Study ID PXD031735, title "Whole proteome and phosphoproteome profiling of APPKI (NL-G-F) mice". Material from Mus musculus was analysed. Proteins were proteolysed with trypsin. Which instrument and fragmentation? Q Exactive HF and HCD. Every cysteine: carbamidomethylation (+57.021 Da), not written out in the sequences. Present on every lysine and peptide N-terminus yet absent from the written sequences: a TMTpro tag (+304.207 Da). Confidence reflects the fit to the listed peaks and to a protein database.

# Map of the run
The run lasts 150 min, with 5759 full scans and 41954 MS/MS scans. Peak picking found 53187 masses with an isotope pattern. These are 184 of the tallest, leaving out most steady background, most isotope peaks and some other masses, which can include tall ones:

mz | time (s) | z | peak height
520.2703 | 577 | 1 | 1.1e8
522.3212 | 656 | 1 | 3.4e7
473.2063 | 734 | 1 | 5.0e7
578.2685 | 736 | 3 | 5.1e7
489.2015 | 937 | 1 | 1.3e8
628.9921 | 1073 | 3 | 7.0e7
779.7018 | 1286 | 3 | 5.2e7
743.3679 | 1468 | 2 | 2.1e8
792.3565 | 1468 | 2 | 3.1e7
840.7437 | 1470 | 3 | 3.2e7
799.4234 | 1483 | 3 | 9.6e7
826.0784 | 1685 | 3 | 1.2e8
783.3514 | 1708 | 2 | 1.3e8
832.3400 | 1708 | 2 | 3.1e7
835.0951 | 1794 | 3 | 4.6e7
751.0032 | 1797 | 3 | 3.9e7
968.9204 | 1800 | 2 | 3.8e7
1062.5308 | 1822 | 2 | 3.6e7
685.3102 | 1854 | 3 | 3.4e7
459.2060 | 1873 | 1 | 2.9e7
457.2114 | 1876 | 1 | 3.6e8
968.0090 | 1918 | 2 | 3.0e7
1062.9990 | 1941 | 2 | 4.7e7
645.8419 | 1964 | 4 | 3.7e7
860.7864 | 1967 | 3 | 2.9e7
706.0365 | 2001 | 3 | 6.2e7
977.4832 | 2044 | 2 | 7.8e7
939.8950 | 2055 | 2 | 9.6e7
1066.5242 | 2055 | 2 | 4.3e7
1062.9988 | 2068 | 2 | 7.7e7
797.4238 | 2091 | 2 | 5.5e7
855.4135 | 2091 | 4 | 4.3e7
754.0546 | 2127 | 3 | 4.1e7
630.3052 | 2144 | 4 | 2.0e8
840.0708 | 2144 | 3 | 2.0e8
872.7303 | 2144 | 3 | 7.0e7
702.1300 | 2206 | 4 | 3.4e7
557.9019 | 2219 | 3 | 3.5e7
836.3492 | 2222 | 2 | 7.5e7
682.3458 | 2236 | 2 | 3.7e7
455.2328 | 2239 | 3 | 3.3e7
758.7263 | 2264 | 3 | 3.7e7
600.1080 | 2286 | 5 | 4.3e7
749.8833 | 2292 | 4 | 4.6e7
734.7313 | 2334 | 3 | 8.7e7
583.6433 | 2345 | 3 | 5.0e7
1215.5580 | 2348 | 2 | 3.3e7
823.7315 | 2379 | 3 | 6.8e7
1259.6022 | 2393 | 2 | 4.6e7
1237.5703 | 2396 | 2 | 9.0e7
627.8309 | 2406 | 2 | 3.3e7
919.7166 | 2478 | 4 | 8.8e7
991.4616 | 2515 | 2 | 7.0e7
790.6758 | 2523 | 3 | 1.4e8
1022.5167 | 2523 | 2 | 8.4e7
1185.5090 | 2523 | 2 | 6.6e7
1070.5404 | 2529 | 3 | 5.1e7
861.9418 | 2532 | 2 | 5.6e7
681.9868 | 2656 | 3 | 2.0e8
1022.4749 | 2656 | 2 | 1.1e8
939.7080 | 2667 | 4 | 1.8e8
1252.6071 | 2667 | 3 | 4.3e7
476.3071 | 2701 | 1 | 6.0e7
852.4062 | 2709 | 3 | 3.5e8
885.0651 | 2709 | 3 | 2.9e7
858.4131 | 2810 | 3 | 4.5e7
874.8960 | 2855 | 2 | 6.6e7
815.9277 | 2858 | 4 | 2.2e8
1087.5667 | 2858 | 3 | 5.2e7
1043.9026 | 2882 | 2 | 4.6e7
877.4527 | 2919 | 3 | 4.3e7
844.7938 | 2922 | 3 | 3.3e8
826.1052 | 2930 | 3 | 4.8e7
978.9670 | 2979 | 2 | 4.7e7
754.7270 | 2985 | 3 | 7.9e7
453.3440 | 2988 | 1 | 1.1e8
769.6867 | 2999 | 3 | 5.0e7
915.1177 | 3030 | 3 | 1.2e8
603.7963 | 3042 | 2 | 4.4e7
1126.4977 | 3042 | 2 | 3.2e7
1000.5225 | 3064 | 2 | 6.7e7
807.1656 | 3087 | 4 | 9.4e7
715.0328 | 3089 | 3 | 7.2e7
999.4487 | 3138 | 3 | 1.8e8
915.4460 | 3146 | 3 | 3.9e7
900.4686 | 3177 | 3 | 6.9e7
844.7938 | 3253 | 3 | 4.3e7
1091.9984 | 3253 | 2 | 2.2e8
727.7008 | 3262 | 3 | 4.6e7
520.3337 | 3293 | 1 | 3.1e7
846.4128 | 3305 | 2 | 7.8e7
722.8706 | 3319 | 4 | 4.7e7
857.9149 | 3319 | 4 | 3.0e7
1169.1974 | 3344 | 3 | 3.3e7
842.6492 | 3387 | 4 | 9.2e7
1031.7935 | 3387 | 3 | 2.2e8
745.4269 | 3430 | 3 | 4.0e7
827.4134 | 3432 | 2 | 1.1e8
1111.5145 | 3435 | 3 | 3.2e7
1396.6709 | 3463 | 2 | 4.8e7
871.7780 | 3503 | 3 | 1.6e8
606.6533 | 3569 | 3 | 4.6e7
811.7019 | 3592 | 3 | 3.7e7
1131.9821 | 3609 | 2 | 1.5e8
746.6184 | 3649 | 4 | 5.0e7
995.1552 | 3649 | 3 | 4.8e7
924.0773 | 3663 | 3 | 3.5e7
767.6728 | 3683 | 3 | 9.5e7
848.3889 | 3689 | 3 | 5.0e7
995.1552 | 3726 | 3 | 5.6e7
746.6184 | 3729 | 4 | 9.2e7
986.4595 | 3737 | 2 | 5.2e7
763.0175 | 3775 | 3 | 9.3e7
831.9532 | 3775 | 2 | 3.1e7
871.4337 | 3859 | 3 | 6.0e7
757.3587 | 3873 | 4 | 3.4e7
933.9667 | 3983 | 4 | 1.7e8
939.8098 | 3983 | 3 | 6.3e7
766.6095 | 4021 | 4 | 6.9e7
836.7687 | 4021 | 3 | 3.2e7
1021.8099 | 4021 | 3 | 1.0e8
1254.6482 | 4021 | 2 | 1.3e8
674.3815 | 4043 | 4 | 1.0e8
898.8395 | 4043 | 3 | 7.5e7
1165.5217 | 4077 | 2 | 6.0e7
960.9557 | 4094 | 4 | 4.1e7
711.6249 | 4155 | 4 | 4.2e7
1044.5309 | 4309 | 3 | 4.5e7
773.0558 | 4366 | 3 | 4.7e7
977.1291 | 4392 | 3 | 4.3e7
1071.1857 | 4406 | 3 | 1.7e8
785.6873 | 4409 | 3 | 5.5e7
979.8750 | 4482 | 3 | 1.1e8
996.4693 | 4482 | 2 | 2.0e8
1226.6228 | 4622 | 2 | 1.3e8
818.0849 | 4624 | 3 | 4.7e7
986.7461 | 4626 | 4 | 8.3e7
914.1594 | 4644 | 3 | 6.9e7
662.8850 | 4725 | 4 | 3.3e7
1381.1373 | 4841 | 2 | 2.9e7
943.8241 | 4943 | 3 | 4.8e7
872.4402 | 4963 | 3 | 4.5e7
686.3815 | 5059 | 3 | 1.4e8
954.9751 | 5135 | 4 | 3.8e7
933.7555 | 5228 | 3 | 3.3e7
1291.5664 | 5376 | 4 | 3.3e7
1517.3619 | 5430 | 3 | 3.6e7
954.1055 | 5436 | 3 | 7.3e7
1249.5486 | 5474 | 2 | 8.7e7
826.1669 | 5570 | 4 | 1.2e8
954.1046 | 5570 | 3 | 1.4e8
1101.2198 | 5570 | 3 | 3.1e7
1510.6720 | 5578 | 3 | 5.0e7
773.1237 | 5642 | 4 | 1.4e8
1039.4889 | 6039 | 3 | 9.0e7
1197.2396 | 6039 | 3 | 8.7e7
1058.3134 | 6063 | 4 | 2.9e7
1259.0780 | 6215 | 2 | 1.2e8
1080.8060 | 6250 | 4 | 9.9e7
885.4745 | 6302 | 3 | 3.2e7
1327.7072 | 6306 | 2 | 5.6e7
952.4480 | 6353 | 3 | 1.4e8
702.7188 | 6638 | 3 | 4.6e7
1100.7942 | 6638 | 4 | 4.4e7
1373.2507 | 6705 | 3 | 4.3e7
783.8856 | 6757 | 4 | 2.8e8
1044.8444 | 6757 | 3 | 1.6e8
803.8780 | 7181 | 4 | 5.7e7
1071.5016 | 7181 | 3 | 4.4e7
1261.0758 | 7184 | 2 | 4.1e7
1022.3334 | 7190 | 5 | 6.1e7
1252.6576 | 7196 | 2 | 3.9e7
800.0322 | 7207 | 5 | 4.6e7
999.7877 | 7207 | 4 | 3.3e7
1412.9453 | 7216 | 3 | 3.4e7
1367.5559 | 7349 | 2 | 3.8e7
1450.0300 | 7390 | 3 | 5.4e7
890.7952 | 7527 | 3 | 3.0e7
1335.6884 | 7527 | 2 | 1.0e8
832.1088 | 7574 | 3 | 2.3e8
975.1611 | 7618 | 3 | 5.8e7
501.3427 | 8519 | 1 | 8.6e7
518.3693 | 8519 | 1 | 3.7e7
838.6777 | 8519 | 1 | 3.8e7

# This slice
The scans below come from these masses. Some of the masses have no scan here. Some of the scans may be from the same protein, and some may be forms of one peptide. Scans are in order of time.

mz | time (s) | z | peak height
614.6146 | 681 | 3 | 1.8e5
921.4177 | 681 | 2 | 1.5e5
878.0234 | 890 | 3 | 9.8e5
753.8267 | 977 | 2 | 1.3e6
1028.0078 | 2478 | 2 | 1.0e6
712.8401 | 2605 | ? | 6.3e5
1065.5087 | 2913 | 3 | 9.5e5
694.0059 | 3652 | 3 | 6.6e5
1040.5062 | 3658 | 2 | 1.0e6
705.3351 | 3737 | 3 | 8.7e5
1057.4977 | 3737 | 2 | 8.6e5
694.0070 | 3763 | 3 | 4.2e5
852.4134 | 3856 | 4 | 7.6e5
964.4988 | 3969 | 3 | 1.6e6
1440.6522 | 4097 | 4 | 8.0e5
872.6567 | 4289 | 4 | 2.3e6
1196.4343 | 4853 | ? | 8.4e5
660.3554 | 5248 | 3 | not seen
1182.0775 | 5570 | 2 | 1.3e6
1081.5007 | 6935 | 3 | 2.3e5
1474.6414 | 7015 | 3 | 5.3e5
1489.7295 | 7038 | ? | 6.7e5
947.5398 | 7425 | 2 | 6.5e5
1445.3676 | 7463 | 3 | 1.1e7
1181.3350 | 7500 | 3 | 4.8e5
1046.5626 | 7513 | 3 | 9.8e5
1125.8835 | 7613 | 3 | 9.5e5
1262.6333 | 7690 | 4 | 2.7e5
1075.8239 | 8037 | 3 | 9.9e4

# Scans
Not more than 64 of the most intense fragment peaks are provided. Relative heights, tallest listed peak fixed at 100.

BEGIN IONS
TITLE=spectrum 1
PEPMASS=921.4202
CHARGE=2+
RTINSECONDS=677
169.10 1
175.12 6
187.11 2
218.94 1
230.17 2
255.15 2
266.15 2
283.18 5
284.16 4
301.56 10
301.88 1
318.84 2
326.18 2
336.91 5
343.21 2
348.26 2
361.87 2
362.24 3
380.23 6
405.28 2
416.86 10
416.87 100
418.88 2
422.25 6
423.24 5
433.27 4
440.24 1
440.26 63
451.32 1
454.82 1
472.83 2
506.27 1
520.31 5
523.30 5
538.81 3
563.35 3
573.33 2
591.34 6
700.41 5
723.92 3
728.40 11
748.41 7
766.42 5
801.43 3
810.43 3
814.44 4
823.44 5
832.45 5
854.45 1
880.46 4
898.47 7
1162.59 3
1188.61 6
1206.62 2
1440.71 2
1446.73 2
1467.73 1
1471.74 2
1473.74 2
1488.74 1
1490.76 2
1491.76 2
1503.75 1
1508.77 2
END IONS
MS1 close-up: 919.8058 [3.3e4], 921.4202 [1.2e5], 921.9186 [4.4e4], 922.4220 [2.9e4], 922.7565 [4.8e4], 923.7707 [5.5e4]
Annotated peaks:
ion	m/z
y1	175.12
int(PPA)	266.15
y3-NH3	326.18
y3	343.21
b1	362.24
a2	405.28
y4-H2O	422.25
y4-NH3	423.24
b2	433.27
y4	440.26
b3	520.31
y5-H3PO4	523.30
a4	563.35
b4-H2O	573.33
b4	591.34
a5	700.41
b5	728.40
y7-H3PO4	748.41
b7-H3PO4	898.47
Putative peptide: GASAHTS(+79.97)PQT(+79.97)PPAR, probability 85% or GASAHT(+79.97)SPQT(+79.97)PPAR, probability 10%

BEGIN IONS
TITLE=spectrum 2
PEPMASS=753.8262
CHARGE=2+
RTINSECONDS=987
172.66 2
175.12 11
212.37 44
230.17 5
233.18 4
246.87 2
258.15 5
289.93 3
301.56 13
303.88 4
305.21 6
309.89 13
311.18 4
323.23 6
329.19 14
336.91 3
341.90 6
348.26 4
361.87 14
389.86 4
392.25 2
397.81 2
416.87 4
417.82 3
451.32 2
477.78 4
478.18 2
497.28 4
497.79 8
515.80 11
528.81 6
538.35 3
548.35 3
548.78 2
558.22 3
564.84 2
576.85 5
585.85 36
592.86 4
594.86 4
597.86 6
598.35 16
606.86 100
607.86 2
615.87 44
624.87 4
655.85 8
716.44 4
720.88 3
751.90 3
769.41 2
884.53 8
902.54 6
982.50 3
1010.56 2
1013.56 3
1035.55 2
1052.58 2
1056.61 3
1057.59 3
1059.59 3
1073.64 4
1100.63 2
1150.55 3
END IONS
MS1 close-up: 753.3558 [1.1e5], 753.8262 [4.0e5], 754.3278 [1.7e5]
Annotated peaks: none made
Putative peptide: unknown

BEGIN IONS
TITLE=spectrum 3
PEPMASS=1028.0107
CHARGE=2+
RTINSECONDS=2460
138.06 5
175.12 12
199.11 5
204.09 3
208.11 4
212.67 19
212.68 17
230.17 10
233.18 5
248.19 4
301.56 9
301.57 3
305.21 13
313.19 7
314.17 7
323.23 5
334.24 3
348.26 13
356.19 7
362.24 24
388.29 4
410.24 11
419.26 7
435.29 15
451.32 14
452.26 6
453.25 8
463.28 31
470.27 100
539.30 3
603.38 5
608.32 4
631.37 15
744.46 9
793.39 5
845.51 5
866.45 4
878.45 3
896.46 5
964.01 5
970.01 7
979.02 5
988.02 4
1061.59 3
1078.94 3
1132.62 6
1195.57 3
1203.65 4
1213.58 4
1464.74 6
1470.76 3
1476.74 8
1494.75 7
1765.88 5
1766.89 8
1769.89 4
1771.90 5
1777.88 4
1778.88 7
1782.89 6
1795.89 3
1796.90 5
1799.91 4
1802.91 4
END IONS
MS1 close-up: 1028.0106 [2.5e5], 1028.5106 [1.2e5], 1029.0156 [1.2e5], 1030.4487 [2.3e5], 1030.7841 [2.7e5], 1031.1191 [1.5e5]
Annotated peaks:
ion	m/z
y1	175.12
int(TP)	199.11
intact tag	305.21
a1	334.24
y3-NH3	356.19
b1	362.24
a2	435.29
y4-H2O	452.26
y4-NH3	453.25
b2	463.28
y4	470.27
y5-H3PO4	539.30
a4	603.38
b4	631.37
b5	744.46
b6	845.51
y9-H3PO4	896.46
p-H3PO4^2	979.02
b8	1061.59
b9	1132.62
b10	1203.65
y12-H3PO4	1213.58
y15-H3PO4	1494.75
Putative peptide: GTPALTSEAAQSS(+79.97)PPTR, probability 95%

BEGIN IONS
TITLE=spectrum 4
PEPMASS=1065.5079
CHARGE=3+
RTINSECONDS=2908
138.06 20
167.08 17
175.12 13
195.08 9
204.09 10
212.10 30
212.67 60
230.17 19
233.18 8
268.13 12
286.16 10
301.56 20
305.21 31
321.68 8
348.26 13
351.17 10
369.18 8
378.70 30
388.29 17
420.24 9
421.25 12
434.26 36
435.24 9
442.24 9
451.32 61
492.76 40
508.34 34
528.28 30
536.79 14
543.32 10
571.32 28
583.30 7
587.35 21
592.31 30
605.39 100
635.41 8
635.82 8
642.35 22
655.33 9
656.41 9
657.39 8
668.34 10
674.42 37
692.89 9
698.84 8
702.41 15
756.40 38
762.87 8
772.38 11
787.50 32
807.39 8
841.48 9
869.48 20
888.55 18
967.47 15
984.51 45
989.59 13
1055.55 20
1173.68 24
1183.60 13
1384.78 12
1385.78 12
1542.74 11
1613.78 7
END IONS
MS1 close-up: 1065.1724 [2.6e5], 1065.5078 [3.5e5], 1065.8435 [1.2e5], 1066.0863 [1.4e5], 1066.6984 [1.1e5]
Annotated peaks:
ion	m/z
intact tag	305.21
y1	451.32
y2	508.34
y3	605.39
b6	967.47
y7	989.59
y9-CH4SO	1173.68
Putative peptide: LDSSEMDHSENEDYTM(+15.99)SSPLPGK isolated at M+1, probability 45%

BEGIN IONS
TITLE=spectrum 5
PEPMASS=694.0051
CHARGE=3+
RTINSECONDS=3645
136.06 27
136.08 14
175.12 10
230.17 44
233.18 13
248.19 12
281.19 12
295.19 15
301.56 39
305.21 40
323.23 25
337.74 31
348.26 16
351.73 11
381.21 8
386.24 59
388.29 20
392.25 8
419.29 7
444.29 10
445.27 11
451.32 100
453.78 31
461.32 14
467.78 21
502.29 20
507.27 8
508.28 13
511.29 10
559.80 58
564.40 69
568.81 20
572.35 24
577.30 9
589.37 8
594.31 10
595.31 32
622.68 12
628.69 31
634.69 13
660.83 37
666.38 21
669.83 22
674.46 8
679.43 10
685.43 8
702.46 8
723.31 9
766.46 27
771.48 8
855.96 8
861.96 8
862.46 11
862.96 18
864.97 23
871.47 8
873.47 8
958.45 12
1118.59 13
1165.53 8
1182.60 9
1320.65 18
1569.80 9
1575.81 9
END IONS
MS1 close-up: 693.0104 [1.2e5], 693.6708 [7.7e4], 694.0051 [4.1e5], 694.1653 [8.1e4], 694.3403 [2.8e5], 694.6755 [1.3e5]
Annotated peaks:
ion	m/z
Imm-Y	136.08
b2^2	295.19
intact tag	305.21
b3^2	351.73
b4-H3PO4^2	386.24
y1	451.32
b1	461.32
b5-H3PO4^2	467.78
b6-H3PO4^2	511.29
y2	564.40
b7-H3PO4^2	568.81
b2-NH3	572.35
b2	589.37
a3	674.46
y3	679.43
b3-NH3	685.43
b3	702.46
b4-H3PO4	771.48
Putative peptide: RQLS(+79.97)YSDS(+79.97)DLK, probability 80% or RQLS(+79.97)YS(+79.97)DSDLK, probability 15%

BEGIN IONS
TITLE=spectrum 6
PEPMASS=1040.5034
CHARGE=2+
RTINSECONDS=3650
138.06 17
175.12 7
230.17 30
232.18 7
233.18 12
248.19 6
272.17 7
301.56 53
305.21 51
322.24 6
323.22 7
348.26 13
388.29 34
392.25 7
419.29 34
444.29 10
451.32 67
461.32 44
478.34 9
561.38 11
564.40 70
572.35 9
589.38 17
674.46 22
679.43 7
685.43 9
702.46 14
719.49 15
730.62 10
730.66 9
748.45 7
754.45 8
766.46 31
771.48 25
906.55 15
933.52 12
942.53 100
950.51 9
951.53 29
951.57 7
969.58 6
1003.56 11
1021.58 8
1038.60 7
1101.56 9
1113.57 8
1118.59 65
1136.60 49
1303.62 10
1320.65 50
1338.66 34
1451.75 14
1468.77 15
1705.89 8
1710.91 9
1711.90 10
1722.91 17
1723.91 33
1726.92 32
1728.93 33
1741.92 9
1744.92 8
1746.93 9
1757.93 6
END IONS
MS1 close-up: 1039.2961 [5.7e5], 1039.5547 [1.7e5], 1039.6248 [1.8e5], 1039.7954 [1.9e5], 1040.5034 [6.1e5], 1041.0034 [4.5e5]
Annotated peaks:
ion	m/z
intact tag	305.21
y1	451.32
b1	461.32
a2	561.38
y2	564.40
b2-NH3	572.35
b2	589.38
a3	674.46
y3	679.43
b3-NH3	685.43
b3	702.46
y4-H3PO4	748.45
b4-H3PO4	771.48
y6-H3PO4	950.51
b6-H3PO4	1021.58
y7-H3PO4	1113.57
b7-H3PO4	1136.60
Putative peptide: RQLS(+79.97)YSDS(+79.97)DLK, probability 95%

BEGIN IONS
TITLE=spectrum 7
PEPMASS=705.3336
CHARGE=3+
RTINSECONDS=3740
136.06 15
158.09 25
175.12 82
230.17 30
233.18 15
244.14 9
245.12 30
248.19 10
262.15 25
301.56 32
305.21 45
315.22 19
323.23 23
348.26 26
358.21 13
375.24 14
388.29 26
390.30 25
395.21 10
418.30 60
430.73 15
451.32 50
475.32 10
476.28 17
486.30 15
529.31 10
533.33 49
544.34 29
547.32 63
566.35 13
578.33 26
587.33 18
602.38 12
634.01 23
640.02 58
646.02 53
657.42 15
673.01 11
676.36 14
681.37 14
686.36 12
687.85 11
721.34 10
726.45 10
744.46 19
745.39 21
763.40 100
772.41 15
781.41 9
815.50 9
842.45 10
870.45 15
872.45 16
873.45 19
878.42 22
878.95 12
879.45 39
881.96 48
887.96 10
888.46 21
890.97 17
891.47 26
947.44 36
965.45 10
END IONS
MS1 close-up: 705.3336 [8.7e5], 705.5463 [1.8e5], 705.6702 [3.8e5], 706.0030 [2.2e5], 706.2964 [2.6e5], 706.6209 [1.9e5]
Annotated peaks:
ion	m/z
y1-NH3	158.09
y1	175.12
y2-H2O	244.14
y2-NH3	245.12
y2	262.15
intact tag	305.21
y3-NH3	358.21
y3	375.24
a1	390.30
b1	418.30
b2	475.32
y4	476.28
b7-H3PO4^2	486.30
y5-H2O	529.31
b3-H3PO4	544.34
y5	547.32
b4-H3PO4	657.42
y6	676.36
y13-H3PO4^2	687.85
b5-H3PO4	744.46
y7-H2O	745.39
y7	763.40
b6-H3PO4	815.50
y8	878.42
y9-H3PO4	947.44
Putative peptide: LGS(+79.97)LSARS(+79.97)DSEATISR, probability 85% or LGS(+79.97)LSARSDS(+79.97)EATISR, probability 10%

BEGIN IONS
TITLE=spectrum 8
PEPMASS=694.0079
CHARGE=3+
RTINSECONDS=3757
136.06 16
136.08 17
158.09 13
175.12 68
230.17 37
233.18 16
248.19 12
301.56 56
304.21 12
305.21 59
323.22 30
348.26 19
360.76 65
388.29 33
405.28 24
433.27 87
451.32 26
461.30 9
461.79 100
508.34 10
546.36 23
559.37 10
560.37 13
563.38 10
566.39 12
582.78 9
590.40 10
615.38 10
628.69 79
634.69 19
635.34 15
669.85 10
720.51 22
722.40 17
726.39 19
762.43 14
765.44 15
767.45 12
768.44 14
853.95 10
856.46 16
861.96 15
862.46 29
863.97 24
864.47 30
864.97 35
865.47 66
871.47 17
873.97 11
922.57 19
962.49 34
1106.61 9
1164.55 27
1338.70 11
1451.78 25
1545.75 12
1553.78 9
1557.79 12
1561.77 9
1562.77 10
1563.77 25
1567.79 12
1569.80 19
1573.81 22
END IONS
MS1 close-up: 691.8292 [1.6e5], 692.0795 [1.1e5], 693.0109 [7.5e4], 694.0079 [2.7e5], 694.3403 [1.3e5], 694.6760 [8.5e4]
Annotated peaks:
ion	m/z
Imm-Y	136.08
y1-NH3	158.09
y1	175.12
y2^2	304.21
intact tag	305.21
y3^2	360.76
a1	405.28
b1	433.27
y5^2	461.79
b2	546.36
y2-NH3	590.40
b3-H3PO4	615.38
y8-H3PO4^2	635.34
y3	720.51
y5	922.57
y7-H3PO4	1106.61
Putative peptide: QLS(+79.97)YS(+79.97)DSDLKR, probability 70% or QLS(+79.97)Y(+79.97)SDSDLKR, probability 25%

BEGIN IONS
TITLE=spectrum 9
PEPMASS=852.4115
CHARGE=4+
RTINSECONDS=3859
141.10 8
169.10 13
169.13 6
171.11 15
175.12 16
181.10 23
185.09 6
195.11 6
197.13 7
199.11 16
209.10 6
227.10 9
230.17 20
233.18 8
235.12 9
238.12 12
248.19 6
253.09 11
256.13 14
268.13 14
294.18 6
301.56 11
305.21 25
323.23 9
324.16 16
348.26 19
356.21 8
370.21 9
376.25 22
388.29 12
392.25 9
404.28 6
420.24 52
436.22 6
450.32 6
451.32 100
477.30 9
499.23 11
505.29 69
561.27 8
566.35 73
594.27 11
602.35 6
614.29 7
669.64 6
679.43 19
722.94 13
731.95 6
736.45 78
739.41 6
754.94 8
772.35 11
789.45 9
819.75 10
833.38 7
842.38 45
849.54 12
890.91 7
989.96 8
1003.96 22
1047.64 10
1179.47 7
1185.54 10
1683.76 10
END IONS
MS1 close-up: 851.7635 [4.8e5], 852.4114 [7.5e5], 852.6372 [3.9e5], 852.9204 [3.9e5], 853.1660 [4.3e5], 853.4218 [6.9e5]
Annotated peaks:
ion	m/z
int(PA-CO)	141.10
int(PA)	169.10
int(IG)	171.11
int(PT-H2O)	181.10
int(SP)	185.09
int(PP)	195.11
int(PT)	199.11
int(EP)	227.10
int(PH)	235.12
int(PAS-H2O)	238.12
int(PAS)	256.13
intact tag	305.21
int(PPE)	324.16
a1	348.26
b4^2	370.21
b1	376.25
y1	451.32
a2	477.30
b2	505.29
y2	566.35
b3	602.35
y3	679.43
y4	736.45
b4	739.41
b11^2	772.35
b13-H3PO4^2	842.38
y5	849.54
b14-H3PO4^2	890.91
b16-H3PO4^2	1003.96
y7	1047.64
b8	1185.54
b13-H3PO4	1683.76
Putative peptide: AEPHSEDDSRDAS(+79.97)PPEPASPTIGLDK, probability 95%

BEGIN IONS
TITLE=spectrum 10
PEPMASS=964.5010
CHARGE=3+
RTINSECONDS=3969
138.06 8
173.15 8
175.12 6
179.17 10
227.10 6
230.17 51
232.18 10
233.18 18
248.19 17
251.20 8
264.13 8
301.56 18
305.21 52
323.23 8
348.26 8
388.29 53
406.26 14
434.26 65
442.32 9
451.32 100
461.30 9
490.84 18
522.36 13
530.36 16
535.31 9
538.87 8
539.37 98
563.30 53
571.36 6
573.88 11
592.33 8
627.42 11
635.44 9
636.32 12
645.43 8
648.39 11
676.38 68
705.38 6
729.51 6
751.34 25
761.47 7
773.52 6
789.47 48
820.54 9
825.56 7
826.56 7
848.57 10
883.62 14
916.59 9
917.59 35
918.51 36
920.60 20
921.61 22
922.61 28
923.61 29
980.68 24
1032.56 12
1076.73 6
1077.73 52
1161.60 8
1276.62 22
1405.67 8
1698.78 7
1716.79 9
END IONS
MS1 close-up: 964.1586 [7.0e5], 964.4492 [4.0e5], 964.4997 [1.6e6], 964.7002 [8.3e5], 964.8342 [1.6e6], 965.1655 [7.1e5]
Annotated peaks:
ion	m/z
intact tag	305.21
a1	406.26
b1	434.26
y2^2	442.32
y1	451.32
y3^2	490.84
int(PK)	530.36
a2	535.31
y4^2	539.37
b2	563.30
y5-H3PO4^2	573.88
int(PPK)	627.42
a3	648.39
b3	676.38
a4	761.47
b4	789.47
y2	883.62
b5	918.51
y3	980.68
b6	1032.56
y4	1077.73
b7	1161.60
b8	1276.62
b9	1405.67
b12-H3PO4	1716.79
Putative peptide: EELLENEDEQNS(+79.97)PPKK, probability 99%

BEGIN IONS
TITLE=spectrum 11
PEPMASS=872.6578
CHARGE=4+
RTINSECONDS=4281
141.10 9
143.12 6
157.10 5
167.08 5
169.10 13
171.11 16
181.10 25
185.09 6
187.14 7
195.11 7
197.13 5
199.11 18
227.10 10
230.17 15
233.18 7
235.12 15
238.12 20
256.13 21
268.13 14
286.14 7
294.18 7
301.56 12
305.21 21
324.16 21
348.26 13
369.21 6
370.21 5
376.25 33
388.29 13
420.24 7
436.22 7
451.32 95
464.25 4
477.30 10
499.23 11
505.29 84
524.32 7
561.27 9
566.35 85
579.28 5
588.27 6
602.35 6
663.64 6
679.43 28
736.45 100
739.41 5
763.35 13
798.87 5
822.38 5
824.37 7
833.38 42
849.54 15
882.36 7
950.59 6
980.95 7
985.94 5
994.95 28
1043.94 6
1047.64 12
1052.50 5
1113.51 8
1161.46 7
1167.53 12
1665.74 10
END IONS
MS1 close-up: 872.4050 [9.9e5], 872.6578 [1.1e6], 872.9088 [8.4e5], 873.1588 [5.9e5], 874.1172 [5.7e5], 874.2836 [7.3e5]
Annotated peaks:
ion	m/z
int(PA-CO)	141.10
int(IG-CO)	143.12
int(SP-CO)	157.10
int(SP-H2O)	167.08
int(PA)	169.10
int(IG)	171.11
int(PT-H2O)	181.10
int(SP)	185.09
int(PP)	195.11
int(PT)	199.11
int(EP)	227.10
int(PH)	235.12
int(PAS-H2O)	238.12
int(PAS)	256.13
int(SPT-H2O)	268.13
int(SPT)	286.14
intact tag	305.21
int(PPE)	324.16
a1	348.26
int(PTIG)	369.21
b4^2	370.21
b1	376.25
y1	451.32
a2	477.30
b2	505.29
y7^2	524.32
y2	566.35
int(PPEPAS)	579.28
b3	602.35
y3	679.43
y4	736.45
b4	739.41
b11-H3PO4^2	763.35
b12-H3PO4^2	798.87
y5	849.54
b13-H3PO4^2	882.36
y6	950.59
b16-H3PO4^2	1043.94
y7	1047.64
b7-H3PO4	1052.50
b8-H3PO4	1167.53
Putative peptide: AEPHS(+79.97)EDDSRDAS(+79.97)PPEPASPTIGLDK isolated at M+1, probability 90% or AEPHSEDDS(+79.97)RDAS(+79.97)PPEPASPTIGLDK isolated at M+1, probability 10%

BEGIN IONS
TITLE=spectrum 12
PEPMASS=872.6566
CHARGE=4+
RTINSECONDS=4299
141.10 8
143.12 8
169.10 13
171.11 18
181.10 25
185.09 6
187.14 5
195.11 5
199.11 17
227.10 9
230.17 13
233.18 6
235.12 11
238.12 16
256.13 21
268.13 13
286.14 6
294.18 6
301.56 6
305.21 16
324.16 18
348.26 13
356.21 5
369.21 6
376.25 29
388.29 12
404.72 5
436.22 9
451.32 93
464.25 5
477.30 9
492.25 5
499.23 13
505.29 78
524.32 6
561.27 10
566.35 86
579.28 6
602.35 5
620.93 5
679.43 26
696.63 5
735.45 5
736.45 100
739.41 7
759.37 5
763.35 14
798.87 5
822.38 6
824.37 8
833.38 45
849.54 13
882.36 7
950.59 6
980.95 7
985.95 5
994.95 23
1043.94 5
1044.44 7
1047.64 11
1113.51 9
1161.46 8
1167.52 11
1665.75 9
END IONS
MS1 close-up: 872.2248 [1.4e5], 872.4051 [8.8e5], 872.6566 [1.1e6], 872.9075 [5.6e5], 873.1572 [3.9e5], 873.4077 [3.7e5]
Annotated peaks:
ion	m/z
int(PA-CO)	141.10
int(IG-CO)	143.12
int(PA)	169.10
int(IG)	171.11
int(PT-H2O)	181.10
int(SP)	185.09
int(PP)	195.11
int(PT)	199.11
int(EP)	227.10
int(PH)	235.12
int(PAS-H2O)	238.12
int(PAS)	256.13
int(SPT-H2O)	268.13
int(SPT)	286.14
intact tag	305.21
int(PPE)	324.16
a1	348.26
int(PTIG)	369.21
b1	376.25
b5-H3PO4^2	404.72
y1	451.32
a2	477.30
int(PPEPA)	492.25
b2	505.29
y7^2	524.32
y2	566.35
int(PPEPAS)	579.28
b3	602.35
y3	679.43
y4	736.45
b4	739.41
b11-H3PO4^2	763.35
b12-H3PO4^2	798.87
y5	849.54
b13-H3PO4^2	882.36
y6	950.59
b16-H3PO4^2	1043.94
b16-H3PO4^2 isotope	1044.44
y7	1047.64
b8-H3PO4	1167.52
Putative peptide: AEPHS(+79.97)EDDSRDAS(+79.97)PPEPASPTIGLDK isolated at M+1, probability 95%

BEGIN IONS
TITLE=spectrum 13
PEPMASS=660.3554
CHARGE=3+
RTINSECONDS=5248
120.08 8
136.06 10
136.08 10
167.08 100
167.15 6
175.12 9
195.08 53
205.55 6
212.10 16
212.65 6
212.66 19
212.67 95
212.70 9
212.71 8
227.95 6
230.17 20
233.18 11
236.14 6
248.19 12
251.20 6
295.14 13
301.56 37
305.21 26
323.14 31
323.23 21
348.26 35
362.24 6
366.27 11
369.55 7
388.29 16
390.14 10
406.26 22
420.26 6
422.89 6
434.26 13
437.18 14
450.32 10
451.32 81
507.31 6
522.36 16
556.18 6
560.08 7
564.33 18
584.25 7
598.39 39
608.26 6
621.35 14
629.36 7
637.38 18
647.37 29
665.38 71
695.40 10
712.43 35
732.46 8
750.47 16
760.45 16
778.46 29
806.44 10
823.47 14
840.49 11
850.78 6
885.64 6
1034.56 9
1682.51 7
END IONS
Annotated peaks:
ion	m/z
Imm-F	120.08
intact tag	305.21
b1	406.26
y1	451.32
b2	507.31
b3	564.33
y2	598.39
a4	637.38
b4-H2O	647.37
b4	665.38
y3-NH3	695.40
y3	712.43
a5	750.47
b5-H2O	760.45
b5	778.46
y4-NH3	823.47
y4	840.49
Putative peptide: TTGTLPS(+79.97)PQNFK, probability 99%

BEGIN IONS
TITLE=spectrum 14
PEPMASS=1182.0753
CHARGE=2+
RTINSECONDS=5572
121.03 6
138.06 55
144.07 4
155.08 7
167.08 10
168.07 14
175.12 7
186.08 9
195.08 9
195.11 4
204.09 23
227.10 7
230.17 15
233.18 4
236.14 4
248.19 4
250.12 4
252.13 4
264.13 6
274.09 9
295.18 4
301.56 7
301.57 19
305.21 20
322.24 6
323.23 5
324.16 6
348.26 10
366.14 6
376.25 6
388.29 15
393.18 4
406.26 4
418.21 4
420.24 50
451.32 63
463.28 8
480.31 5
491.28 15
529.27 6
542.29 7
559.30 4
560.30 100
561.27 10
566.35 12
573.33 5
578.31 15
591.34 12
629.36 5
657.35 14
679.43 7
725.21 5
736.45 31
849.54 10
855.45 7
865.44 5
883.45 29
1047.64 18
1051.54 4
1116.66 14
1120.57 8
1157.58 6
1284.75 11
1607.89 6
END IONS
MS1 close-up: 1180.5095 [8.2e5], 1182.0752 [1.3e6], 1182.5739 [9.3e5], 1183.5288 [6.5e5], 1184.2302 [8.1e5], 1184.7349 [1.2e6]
Compared with scan 9, this peptide measures about 1043.48 Da lighter. Recurring here: that scan's y1, y2, y3, y4, y5 and y7.
Annotated peaks:
ion	m/z
int(PP)	195.11
int(PE)	227.10
intact tag	305.21
int(PPE)	324.16
b1	420.24
y1	451.32
a2	463.28
b2	491.28
b3-H3PO4	560.30
y2	566.35
b4-H3PO4	657.35
y3	679.43
y4	736.45
y5	849.54
b6-H3PO4	883.45
y7	1047.64
b8-H3PO4	1051.54
y8-H3PO4	1116.66
y10-H3PO4	1284.75
y13-H3PO4	1607.89
Putative peptide: DAS(+79.97)PPEPAS(+79.97)PTIGLDK, probability 99%

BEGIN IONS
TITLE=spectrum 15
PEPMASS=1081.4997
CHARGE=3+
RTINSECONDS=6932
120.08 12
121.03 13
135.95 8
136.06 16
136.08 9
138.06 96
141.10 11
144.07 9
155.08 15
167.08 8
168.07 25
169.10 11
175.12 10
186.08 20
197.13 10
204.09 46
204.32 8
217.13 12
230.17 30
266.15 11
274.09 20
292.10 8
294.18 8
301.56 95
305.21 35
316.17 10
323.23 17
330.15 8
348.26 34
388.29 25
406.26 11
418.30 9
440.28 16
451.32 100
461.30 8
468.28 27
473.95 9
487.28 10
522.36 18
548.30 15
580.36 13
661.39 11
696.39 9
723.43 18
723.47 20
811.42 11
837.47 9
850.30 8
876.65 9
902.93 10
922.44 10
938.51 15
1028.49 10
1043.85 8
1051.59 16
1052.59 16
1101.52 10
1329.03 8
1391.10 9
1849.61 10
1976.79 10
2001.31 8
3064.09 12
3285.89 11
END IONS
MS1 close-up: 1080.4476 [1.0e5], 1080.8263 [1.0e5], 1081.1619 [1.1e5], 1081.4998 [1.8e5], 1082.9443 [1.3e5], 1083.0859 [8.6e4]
Annotated peaks:
ion	m/z
Imm-Y	136.08
intact tag	305.21
a1	440.28
y1	451.32
b1	468.28
y2	580.36
b3	696.39
b4	811.42
y5	837.47
y6	938.51
y7	1051.59
y7 isotope	1052.59
y21-NH3^2	1329.03
Putative peptide: YVEDT(+79.97)DGSS(+79.97)PEDLM(+15.99)AVLTGAEEK isolated at M+2, probability 55% or YVEDTDGS(+79.97)S(+79.97)PEDLM(+15.99)AVLTGAEEK isolated at M+2, probability 25% or YVEDT(+79.97)DGS(+79.97)SPEDLM(+15.99)AVLTGAEEK isolated at M+2, probability 10%

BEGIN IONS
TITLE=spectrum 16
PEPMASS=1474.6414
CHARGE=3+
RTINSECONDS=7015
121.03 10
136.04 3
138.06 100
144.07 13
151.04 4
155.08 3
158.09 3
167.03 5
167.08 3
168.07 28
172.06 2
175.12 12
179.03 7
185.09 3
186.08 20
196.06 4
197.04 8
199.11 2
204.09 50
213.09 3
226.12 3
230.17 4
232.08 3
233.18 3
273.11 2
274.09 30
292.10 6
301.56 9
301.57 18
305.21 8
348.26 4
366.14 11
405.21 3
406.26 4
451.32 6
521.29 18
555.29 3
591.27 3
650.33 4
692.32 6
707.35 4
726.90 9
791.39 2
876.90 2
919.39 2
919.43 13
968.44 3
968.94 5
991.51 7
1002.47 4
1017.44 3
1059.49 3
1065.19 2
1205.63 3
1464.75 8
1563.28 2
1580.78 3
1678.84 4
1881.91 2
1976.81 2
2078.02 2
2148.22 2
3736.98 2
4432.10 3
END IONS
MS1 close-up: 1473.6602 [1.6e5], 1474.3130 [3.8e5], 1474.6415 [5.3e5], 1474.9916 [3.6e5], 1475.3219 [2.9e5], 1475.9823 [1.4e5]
Annotated peaks:
ion	m/z
y1-NH3	158.09
y1	175.12
intact tag	305.21
y3	405.21
b1	406.26
b2	521.29
y5	591.27
b3	650.33
y6	692.32
b4	707.35
y7	791.39
b13^2	876.90
b6	919.43
b15-H3PO4^2	968.44
b15-H3PO4^2 isotope	968.94
y9	991.51
b7-H2O	1002.47
y11	1205.63
y14	1464.75
y16	1678.84
Putative peptide: TDEGPDTPSYNRDNS(+79.97)IS(+79.97)PESDVDTASTISLVTGETER isolated at M+2, probability 35% or TDEGPDT(+79.97)PSYNRDNSIS(+79.97)PESDVDTASTISLVTGETER isolated at M+2, probability 15% or TDEGPDTPSYNRDNS(+79.97)ISPES(+79.97)DVDTASTISLVTGETER isolated at M+2, probability 15% or TDEGPDTPSYNRDN(+0.98)S(+79.97)ISPES(+79.97)DVDTASTISLVTGETER isolated at M+1, probability 10%

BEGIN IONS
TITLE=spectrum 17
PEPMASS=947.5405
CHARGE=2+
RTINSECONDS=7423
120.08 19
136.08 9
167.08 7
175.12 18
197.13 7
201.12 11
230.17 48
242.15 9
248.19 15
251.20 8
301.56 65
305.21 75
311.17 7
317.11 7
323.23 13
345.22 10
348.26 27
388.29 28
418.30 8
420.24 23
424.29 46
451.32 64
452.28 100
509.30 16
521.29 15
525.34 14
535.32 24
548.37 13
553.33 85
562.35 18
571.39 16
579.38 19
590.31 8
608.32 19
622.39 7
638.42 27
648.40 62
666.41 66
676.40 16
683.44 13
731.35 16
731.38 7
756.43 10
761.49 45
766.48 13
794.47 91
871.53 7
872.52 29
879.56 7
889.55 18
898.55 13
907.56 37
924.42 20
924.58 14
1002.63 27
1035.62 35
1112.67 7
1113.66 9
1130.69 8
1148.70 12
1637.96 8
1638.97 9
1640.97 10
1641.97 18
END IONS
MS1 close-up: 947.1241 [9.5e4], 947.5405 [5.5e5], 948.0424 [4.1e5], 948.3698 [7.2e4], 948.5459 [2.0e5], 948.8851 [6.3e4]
Annotated peaks:
ion	m/z
Imm-F	120.08
int(IQ)	242.15
intact tag	305.21
a1	424.29
y1	451.32
b1	452.28
a2	525.34
b2-H2O	535.32
b2	553.33
y2-NH3	562.35
y2	579.38
y8-H3PO4^2	622.39
a3	638.42
b3-H2O	648.40
b3	666.41
y4-H3PO4	761.49
a4	766.48
b4	794.47
a5	879.56
b5-H2O	889.55
p-H3PO4^2	898.55
b5	907.56
y6-H3PO4	1002.63
b6	1035.62
b7-H2O	1130.69
b7	1148.70
Putative peptide: FTIQLQLS(+79.97)QK, probability 99%

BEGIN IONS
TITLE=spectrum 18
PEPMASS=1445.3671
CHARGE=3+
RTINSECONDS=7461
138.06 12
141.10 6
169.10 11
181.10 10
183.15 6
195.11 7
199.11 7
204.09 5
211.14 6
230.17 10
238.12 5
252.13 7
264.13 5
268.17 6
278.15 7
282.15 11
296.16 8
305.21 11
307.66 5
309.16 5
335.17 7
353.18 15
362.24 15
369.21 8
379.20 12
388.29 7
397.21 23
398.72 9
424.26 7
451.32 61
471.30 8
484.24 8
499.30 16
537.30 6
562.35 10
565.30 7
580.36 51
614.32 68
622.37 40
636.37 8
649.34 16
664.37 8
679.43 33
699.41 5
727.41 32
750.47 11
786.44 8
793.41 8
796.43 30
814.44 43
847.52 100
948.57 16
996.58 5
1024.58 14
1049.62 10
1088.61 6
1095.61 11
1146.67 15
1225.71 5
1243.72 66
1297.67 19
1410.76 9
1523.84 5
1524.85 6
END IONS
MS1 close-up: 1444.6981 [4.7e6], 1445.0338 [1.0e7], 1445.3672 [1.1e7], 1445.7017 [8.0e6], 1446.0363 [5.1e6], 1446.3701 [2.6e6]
Annotated peaks: none made
Putative peptide: none found

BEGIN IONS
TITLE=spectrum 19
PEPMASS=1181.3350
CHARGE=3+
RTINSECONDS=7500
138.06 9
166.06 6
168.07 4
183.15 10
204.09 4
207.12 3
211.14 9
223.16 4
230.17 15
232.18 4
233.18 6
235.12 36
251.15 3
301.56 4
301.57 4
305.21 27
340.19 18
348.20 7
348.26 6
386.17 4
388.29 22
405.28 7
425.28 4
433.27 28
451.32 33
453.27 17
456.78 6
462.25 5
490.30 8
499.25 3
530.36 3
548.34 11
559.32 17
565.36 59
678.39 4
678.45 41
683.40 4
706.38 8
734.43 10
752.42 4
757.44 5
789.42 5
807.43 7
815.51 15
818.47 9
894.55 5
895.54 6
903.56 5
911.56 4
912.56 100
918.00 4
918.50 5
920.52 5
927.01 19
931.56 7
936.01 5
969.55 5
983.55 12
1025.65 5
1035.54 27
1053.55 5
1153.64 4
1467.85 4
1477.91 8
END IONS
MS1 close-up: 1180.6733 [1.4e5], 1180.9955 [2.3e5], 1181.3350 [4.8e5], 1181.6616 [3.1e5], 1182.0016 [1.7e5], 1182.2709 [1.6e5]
Annotated peaks:
ion	m/z
int(IP-CO)	183.15
int(PH-CO)	207.12
int(IP)	211.14
int(HI-CO)	223.16
int(PH)	235.12
int(HI)	251.15
intact tag	305.21
int(PIE)	340.19
int(IPH)	348.20
int(PSSN)	386.17
a1	405.28
b1	433.27
y1	451.32
int(IPIE)	453.27
y5^2	456.78
int(PHIN)	462.25
b2	490.30
int(PSSNI)	499.25
int(KP)	530.36
y2-NH3	548.34
b3-H3PO4	559.32
y2	565.36
y3	678.45
b4-H3PO4	706.38
b8-H3PO4^2	734.43
b5-H3PO4	807.43
y4	815.51
y5-NH3	895.54
y5	912.56
b6-H3PO4	920.52
b12-H3PO4^2	927.01
b13-H3PO4^2	983.55
y6	1025.65
b7-H3PO4	1035.54
b8-H3PO4	1467.85
y10	1477.91
Putative peptide: QGS(+79.97)FTIDKPSSNIPIELIPHINK isolated at M+1, probability 95%

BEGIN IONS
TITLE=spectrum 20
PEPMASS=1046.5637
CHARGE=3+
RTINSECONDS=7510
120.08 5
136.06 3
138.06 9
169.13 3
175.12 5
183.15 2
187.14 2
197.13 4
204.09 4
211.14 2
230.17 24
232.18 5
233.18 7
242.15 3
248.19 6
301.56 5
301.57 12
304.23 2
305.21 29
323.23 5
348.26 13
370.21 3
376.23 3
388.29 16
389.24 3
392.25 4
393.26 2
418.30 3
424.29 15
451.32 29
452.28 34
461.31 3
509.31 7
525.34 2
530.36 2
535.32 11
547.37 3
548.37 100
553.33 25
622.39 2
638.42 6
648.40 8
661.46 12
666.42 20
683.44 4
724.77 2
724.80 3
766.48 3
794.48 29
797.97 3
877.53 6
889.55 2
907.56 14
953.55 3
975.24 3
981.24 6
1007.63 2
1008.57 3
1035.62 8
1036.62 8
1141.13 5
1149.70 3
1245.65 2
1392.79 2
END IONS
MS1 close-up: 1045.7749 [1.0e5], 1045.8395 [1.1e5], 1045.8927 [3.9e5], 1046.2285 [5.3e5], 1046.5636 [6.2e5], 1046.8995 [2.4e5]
Annotated peaks:
ion	m/z
Imm-F	120.08
int(LP-CO)	183.15
int(LP)	211.14
int(IQ)	242.15
intact tag	305.21
int(QLQ)	370.21
a1	424.29
y1	451.32
b1	452.28
a2	525.34
y2-H2O	530.36
b2-H2O	535.32
y2	548.37
b2	553.33
a3	638.42
b3-H2O	648.40
y3	661.46
b3	666.42
a4	766.48
b4	794.48
y9-H3PO4^2	797.97
y5	877.53
b5-H2O	889.55
b5	907.56
a6	1007.63
b6	1035.62
b6 isotope	1036.62
Putative peptide: FTIQLQLS(+79.97)QKS(+79.97)SESELPK isolated at M+2, probability 55% or FTIQLQLS(+79.97)QKSS(+79.97)ESELPK isolated at M+2, probability 40%

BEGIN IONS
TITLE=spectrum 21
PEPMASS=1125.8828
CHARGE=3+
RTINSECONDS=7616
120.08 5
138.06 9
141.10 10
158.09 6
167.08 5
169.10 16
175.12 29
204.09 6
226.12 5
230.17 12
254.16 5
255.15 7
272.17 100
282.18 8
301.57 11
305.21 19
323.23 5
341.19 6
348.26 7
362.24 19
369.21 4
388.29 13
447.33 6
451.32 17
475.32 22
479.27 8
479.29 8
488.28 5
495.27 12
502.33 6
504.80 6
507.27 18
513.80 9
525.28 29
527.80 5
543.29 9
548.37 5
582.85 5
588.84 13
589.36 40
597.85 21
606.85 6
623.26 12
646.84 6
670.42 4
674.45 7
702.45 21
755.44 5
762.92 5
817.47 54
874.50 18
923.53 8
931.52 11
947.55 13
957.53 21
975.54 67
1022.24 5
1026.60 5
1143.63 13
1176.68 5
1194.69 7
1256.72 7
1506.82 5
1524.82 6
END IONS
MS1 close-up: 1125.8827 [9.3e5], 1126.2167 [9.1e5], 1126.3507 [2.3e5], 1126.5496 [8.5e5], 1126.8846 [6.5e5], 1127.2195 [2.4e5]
Annotated peaks:
ion	m/z
Imm-F	120.08
int(PA-CO)	141.10
y1-NH3	158.09
int(PA)	169.10
y1	175.12
y2-H2O	254.16
y2-NH3	255.15
y2	272.17
int(PAL)	282.18
intact tag	305.21
y3-H3PO4	341.19
b1	362.24
int(PALS)	369.21
a2	447.33
b2	475.32
y6-H3PO4^2	479.29
y5-H3PO4	525.28
b3	589.36
y5	623.26
y9-H3PO4^2	646.84
a4	674.45
b4	702.45
b5	817.47
b6	874.50
a7	947.55
b7-H2O	957.53
b7	975.54
b9	1143.63
b10	1256.72
Putative peptide: GLNLDGTPALSTLGGFS(+79.97)PAS(+79.97)KPSS(+79.97)PR, probability 45% or GLNLDGTPALS(+79.97)TLGGFS(+79.97)PASKPSS(+79.97)PR, probability 15% or GLNLDGTPALST(+79.97)LGGFS(+79.97)PASKPSS(+79.97)PR, probability 15% or GLNLDGTPALS(+79.97)TLGGFSPAS(+79.97)KPSS(+79.97)PR, probability 5%

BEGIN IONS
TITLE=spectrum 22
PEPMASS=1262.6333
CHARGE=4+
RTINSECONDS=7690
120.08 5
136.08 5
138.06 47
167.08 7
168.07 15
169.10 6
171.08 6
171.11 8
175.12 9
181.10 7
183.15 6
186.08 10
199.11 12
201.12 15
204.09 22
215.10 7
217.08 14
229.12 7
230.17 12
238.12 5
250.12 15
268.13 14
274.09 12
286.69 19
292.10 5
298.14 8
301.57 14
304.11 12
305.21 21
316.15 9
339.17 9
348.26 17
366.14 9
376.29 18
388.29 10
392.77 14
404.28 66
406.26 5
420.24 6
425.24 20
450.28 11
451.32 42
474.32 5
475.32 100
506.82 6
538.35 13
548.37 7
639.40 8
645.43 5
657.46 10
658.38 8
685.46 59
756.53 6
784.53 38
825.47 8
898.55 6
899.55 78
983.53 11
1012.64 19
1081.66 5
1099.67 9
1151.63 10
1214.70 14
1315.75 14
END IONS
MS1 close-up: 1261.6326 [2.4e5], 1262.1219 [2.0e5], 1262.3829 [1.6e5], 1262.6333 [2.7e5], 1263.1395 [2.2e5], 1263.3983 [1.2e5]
Annotated peaks: none made
Putative peptide: not identified

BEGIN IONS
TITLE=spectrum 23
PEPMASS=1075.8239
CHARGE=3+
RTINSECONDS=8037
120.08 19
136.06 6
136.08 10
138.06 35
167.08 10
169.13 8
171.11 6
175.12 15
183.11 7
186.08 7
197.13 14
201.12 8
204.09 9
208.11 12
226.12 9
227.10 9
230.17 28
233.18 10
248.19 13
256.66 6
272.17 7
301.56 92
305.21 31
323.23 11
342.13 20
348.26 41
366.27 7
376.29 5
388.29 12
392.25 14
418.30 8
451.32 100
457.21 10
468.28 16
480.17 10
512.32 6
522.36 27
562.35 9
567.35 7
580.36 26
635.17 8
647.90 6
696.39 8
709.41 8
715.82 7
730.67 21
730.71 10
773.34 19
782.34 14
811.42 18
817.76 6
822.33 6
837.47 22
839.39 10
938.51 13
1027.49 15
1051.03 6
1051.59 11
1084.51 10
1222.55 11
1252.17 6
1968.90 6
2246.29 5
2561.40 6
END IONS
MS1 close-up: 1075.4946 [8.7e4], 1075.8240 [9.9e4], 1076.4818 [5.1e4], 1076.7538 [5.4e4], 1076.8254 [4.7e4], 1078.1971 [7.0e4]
Annotated peaks:
ion	m/z
Imm-Y	136.08
intact tag	305.21
int(PED)	342.13
y1	451.32
b1	468.28
y2-H2O	562.35
b2	567.35
y2	580.36
b3	696.39
y3	709.41
b4	811.42
y5	837.47
y6	938.51
b6	1027.49
y7	1051.59
b7	1084.51
Putative peptide: YVEDTDGS(+79.97)S(+79.97)PEDLMAVLTGAEEK isolated at M+1, probability 99%

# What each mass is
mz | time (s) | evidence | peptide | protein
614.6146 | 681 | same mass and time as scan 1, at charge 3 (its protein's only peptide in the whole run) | GASAHTS(+79.97)PQT(+79.97)PPAR (site uncertain) | Garnl3 (rests on one peptide)
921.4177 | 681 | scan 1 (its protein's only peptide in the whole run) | GASAHTS(+79.97)PQT(+79.97)PPAR (site uncertain) | Garnl3 (rests on one peptide)
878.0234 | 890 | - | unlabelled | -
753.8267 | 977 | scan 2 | unlabelled | -
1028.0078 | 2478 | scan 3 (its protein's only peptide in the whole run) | GTPALTSEAAQSS(+79.97)PPTR | Radil (rests on one peptide)
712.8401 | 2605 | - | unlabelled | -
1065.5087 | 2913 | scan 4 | LDSSEMDHSENEDYTM(+15.99)SSPLPGK isolated at M+1 (only a guess) | Pds5b, if the peptide is right
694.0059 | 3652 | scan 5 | RQLS(+79.97)YSDS(+79.97)DLK (site uncertain) | Ptpdc1
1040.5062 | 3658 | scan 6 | RQLS(+79.97)YSDS(+79.97)DLK | Ptpdc1
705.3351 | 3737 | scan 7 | LGS(+79.97)LSARS(+79.97)DSEATISR (site uncertain) | Cep170
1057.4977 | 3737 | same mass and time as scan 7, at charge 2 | LGS(+79.97)LSARS(+79.97)DSEATISR (site uncertain) | Cep170
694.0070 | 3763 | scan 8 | QLS(+79.97)YS(+79.97)DSDLKR (site uncertain) | Ptpdc1
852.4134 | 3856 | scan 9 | AEPHSEDDSRDAS(+79.97)PPEPASPTIGLDK | Samd14
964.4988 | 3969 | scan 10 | EELLENEDEQNS(+79.97)PPKK | Pds5b
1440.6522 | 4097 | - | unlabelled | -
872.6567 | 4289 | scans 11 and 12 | AEPHS(+79.97)EDDSRDAS(+79.97)PPEPASPTIGLDK isolated at M+1 | Samd14
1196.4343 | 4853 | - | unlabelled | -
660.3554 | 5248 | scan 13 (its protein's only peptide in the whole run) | TTGTLPS(+79.97)PQNFK | Mpp3 (rests on one peptide)
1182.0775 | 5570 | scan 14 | DAS(+79.97)PPEPAS(+79.97)PTIGLDK | Samd14
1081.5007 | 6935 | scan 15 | YVEDT(+79.97)DGSS(+79.97)PEDLM(+15.99)AVLTGAEEK isolated at M+2 (site uncertain) | Rtn3
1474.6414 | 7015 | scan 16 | TDEGPDTPSYNRDNS(+79.97)IS(+79.97)PESDVDTASTISLVTGETER isolated at M+2 (only a guess) | Cep170, if the peptide is right
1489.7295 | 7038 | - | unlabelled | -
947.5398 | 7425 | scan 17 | FTIQLQLS(+79.97)QK | Cep170
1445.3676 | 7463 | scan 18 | unlabelled | -
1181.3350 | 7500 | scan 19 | QGS(+79.97)FTIDKPSSNIPIELIPHINK isolated at M+1 | Cep170
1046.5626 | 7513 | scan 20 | FTIQLQLS(+79.97)QKS(+79.97)SESELPK isolated at M+2 (site uncertain) | Cep170
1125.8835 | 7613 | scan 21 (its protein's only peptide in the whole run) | GLNLDGTPALSTLGGFS(+79.97)PAS(+79.97)KPSS(+79.97)PR (site uncertain) | Ccnl1 (rests on one peptide)
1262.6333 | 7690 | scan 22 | unlabelled | -
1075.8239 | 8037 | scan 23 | YVEDTDGS(+79.97)S(+79.97)PEDLMAVLTGAEEK isolated at M+1 | Rtn3

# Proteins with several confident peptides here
- Scans 5, 6 and 8: 2 peptides of Protein tyrosine phosphatase domain-containing protein 1 (Ptpdc1, Q6NZK8). These scans cover residues 389-400 of its 747 residues.
- Scans 7, 17, 19 and 20: 4 peptides of Centrosomal protein of 170 kDa (Cep170, Q6A065). These scans cover residues 115-132, 827-849 and 1148-1163 of its 1588 residues. Scan 16 may belong here too.
- Scans 9, 11, 12 and 14: 2 peptides of Sterile alpha motif domain-containing protein 14 (Samd14, Q8K070). These scans cover residues 161-186 of its 417 residues.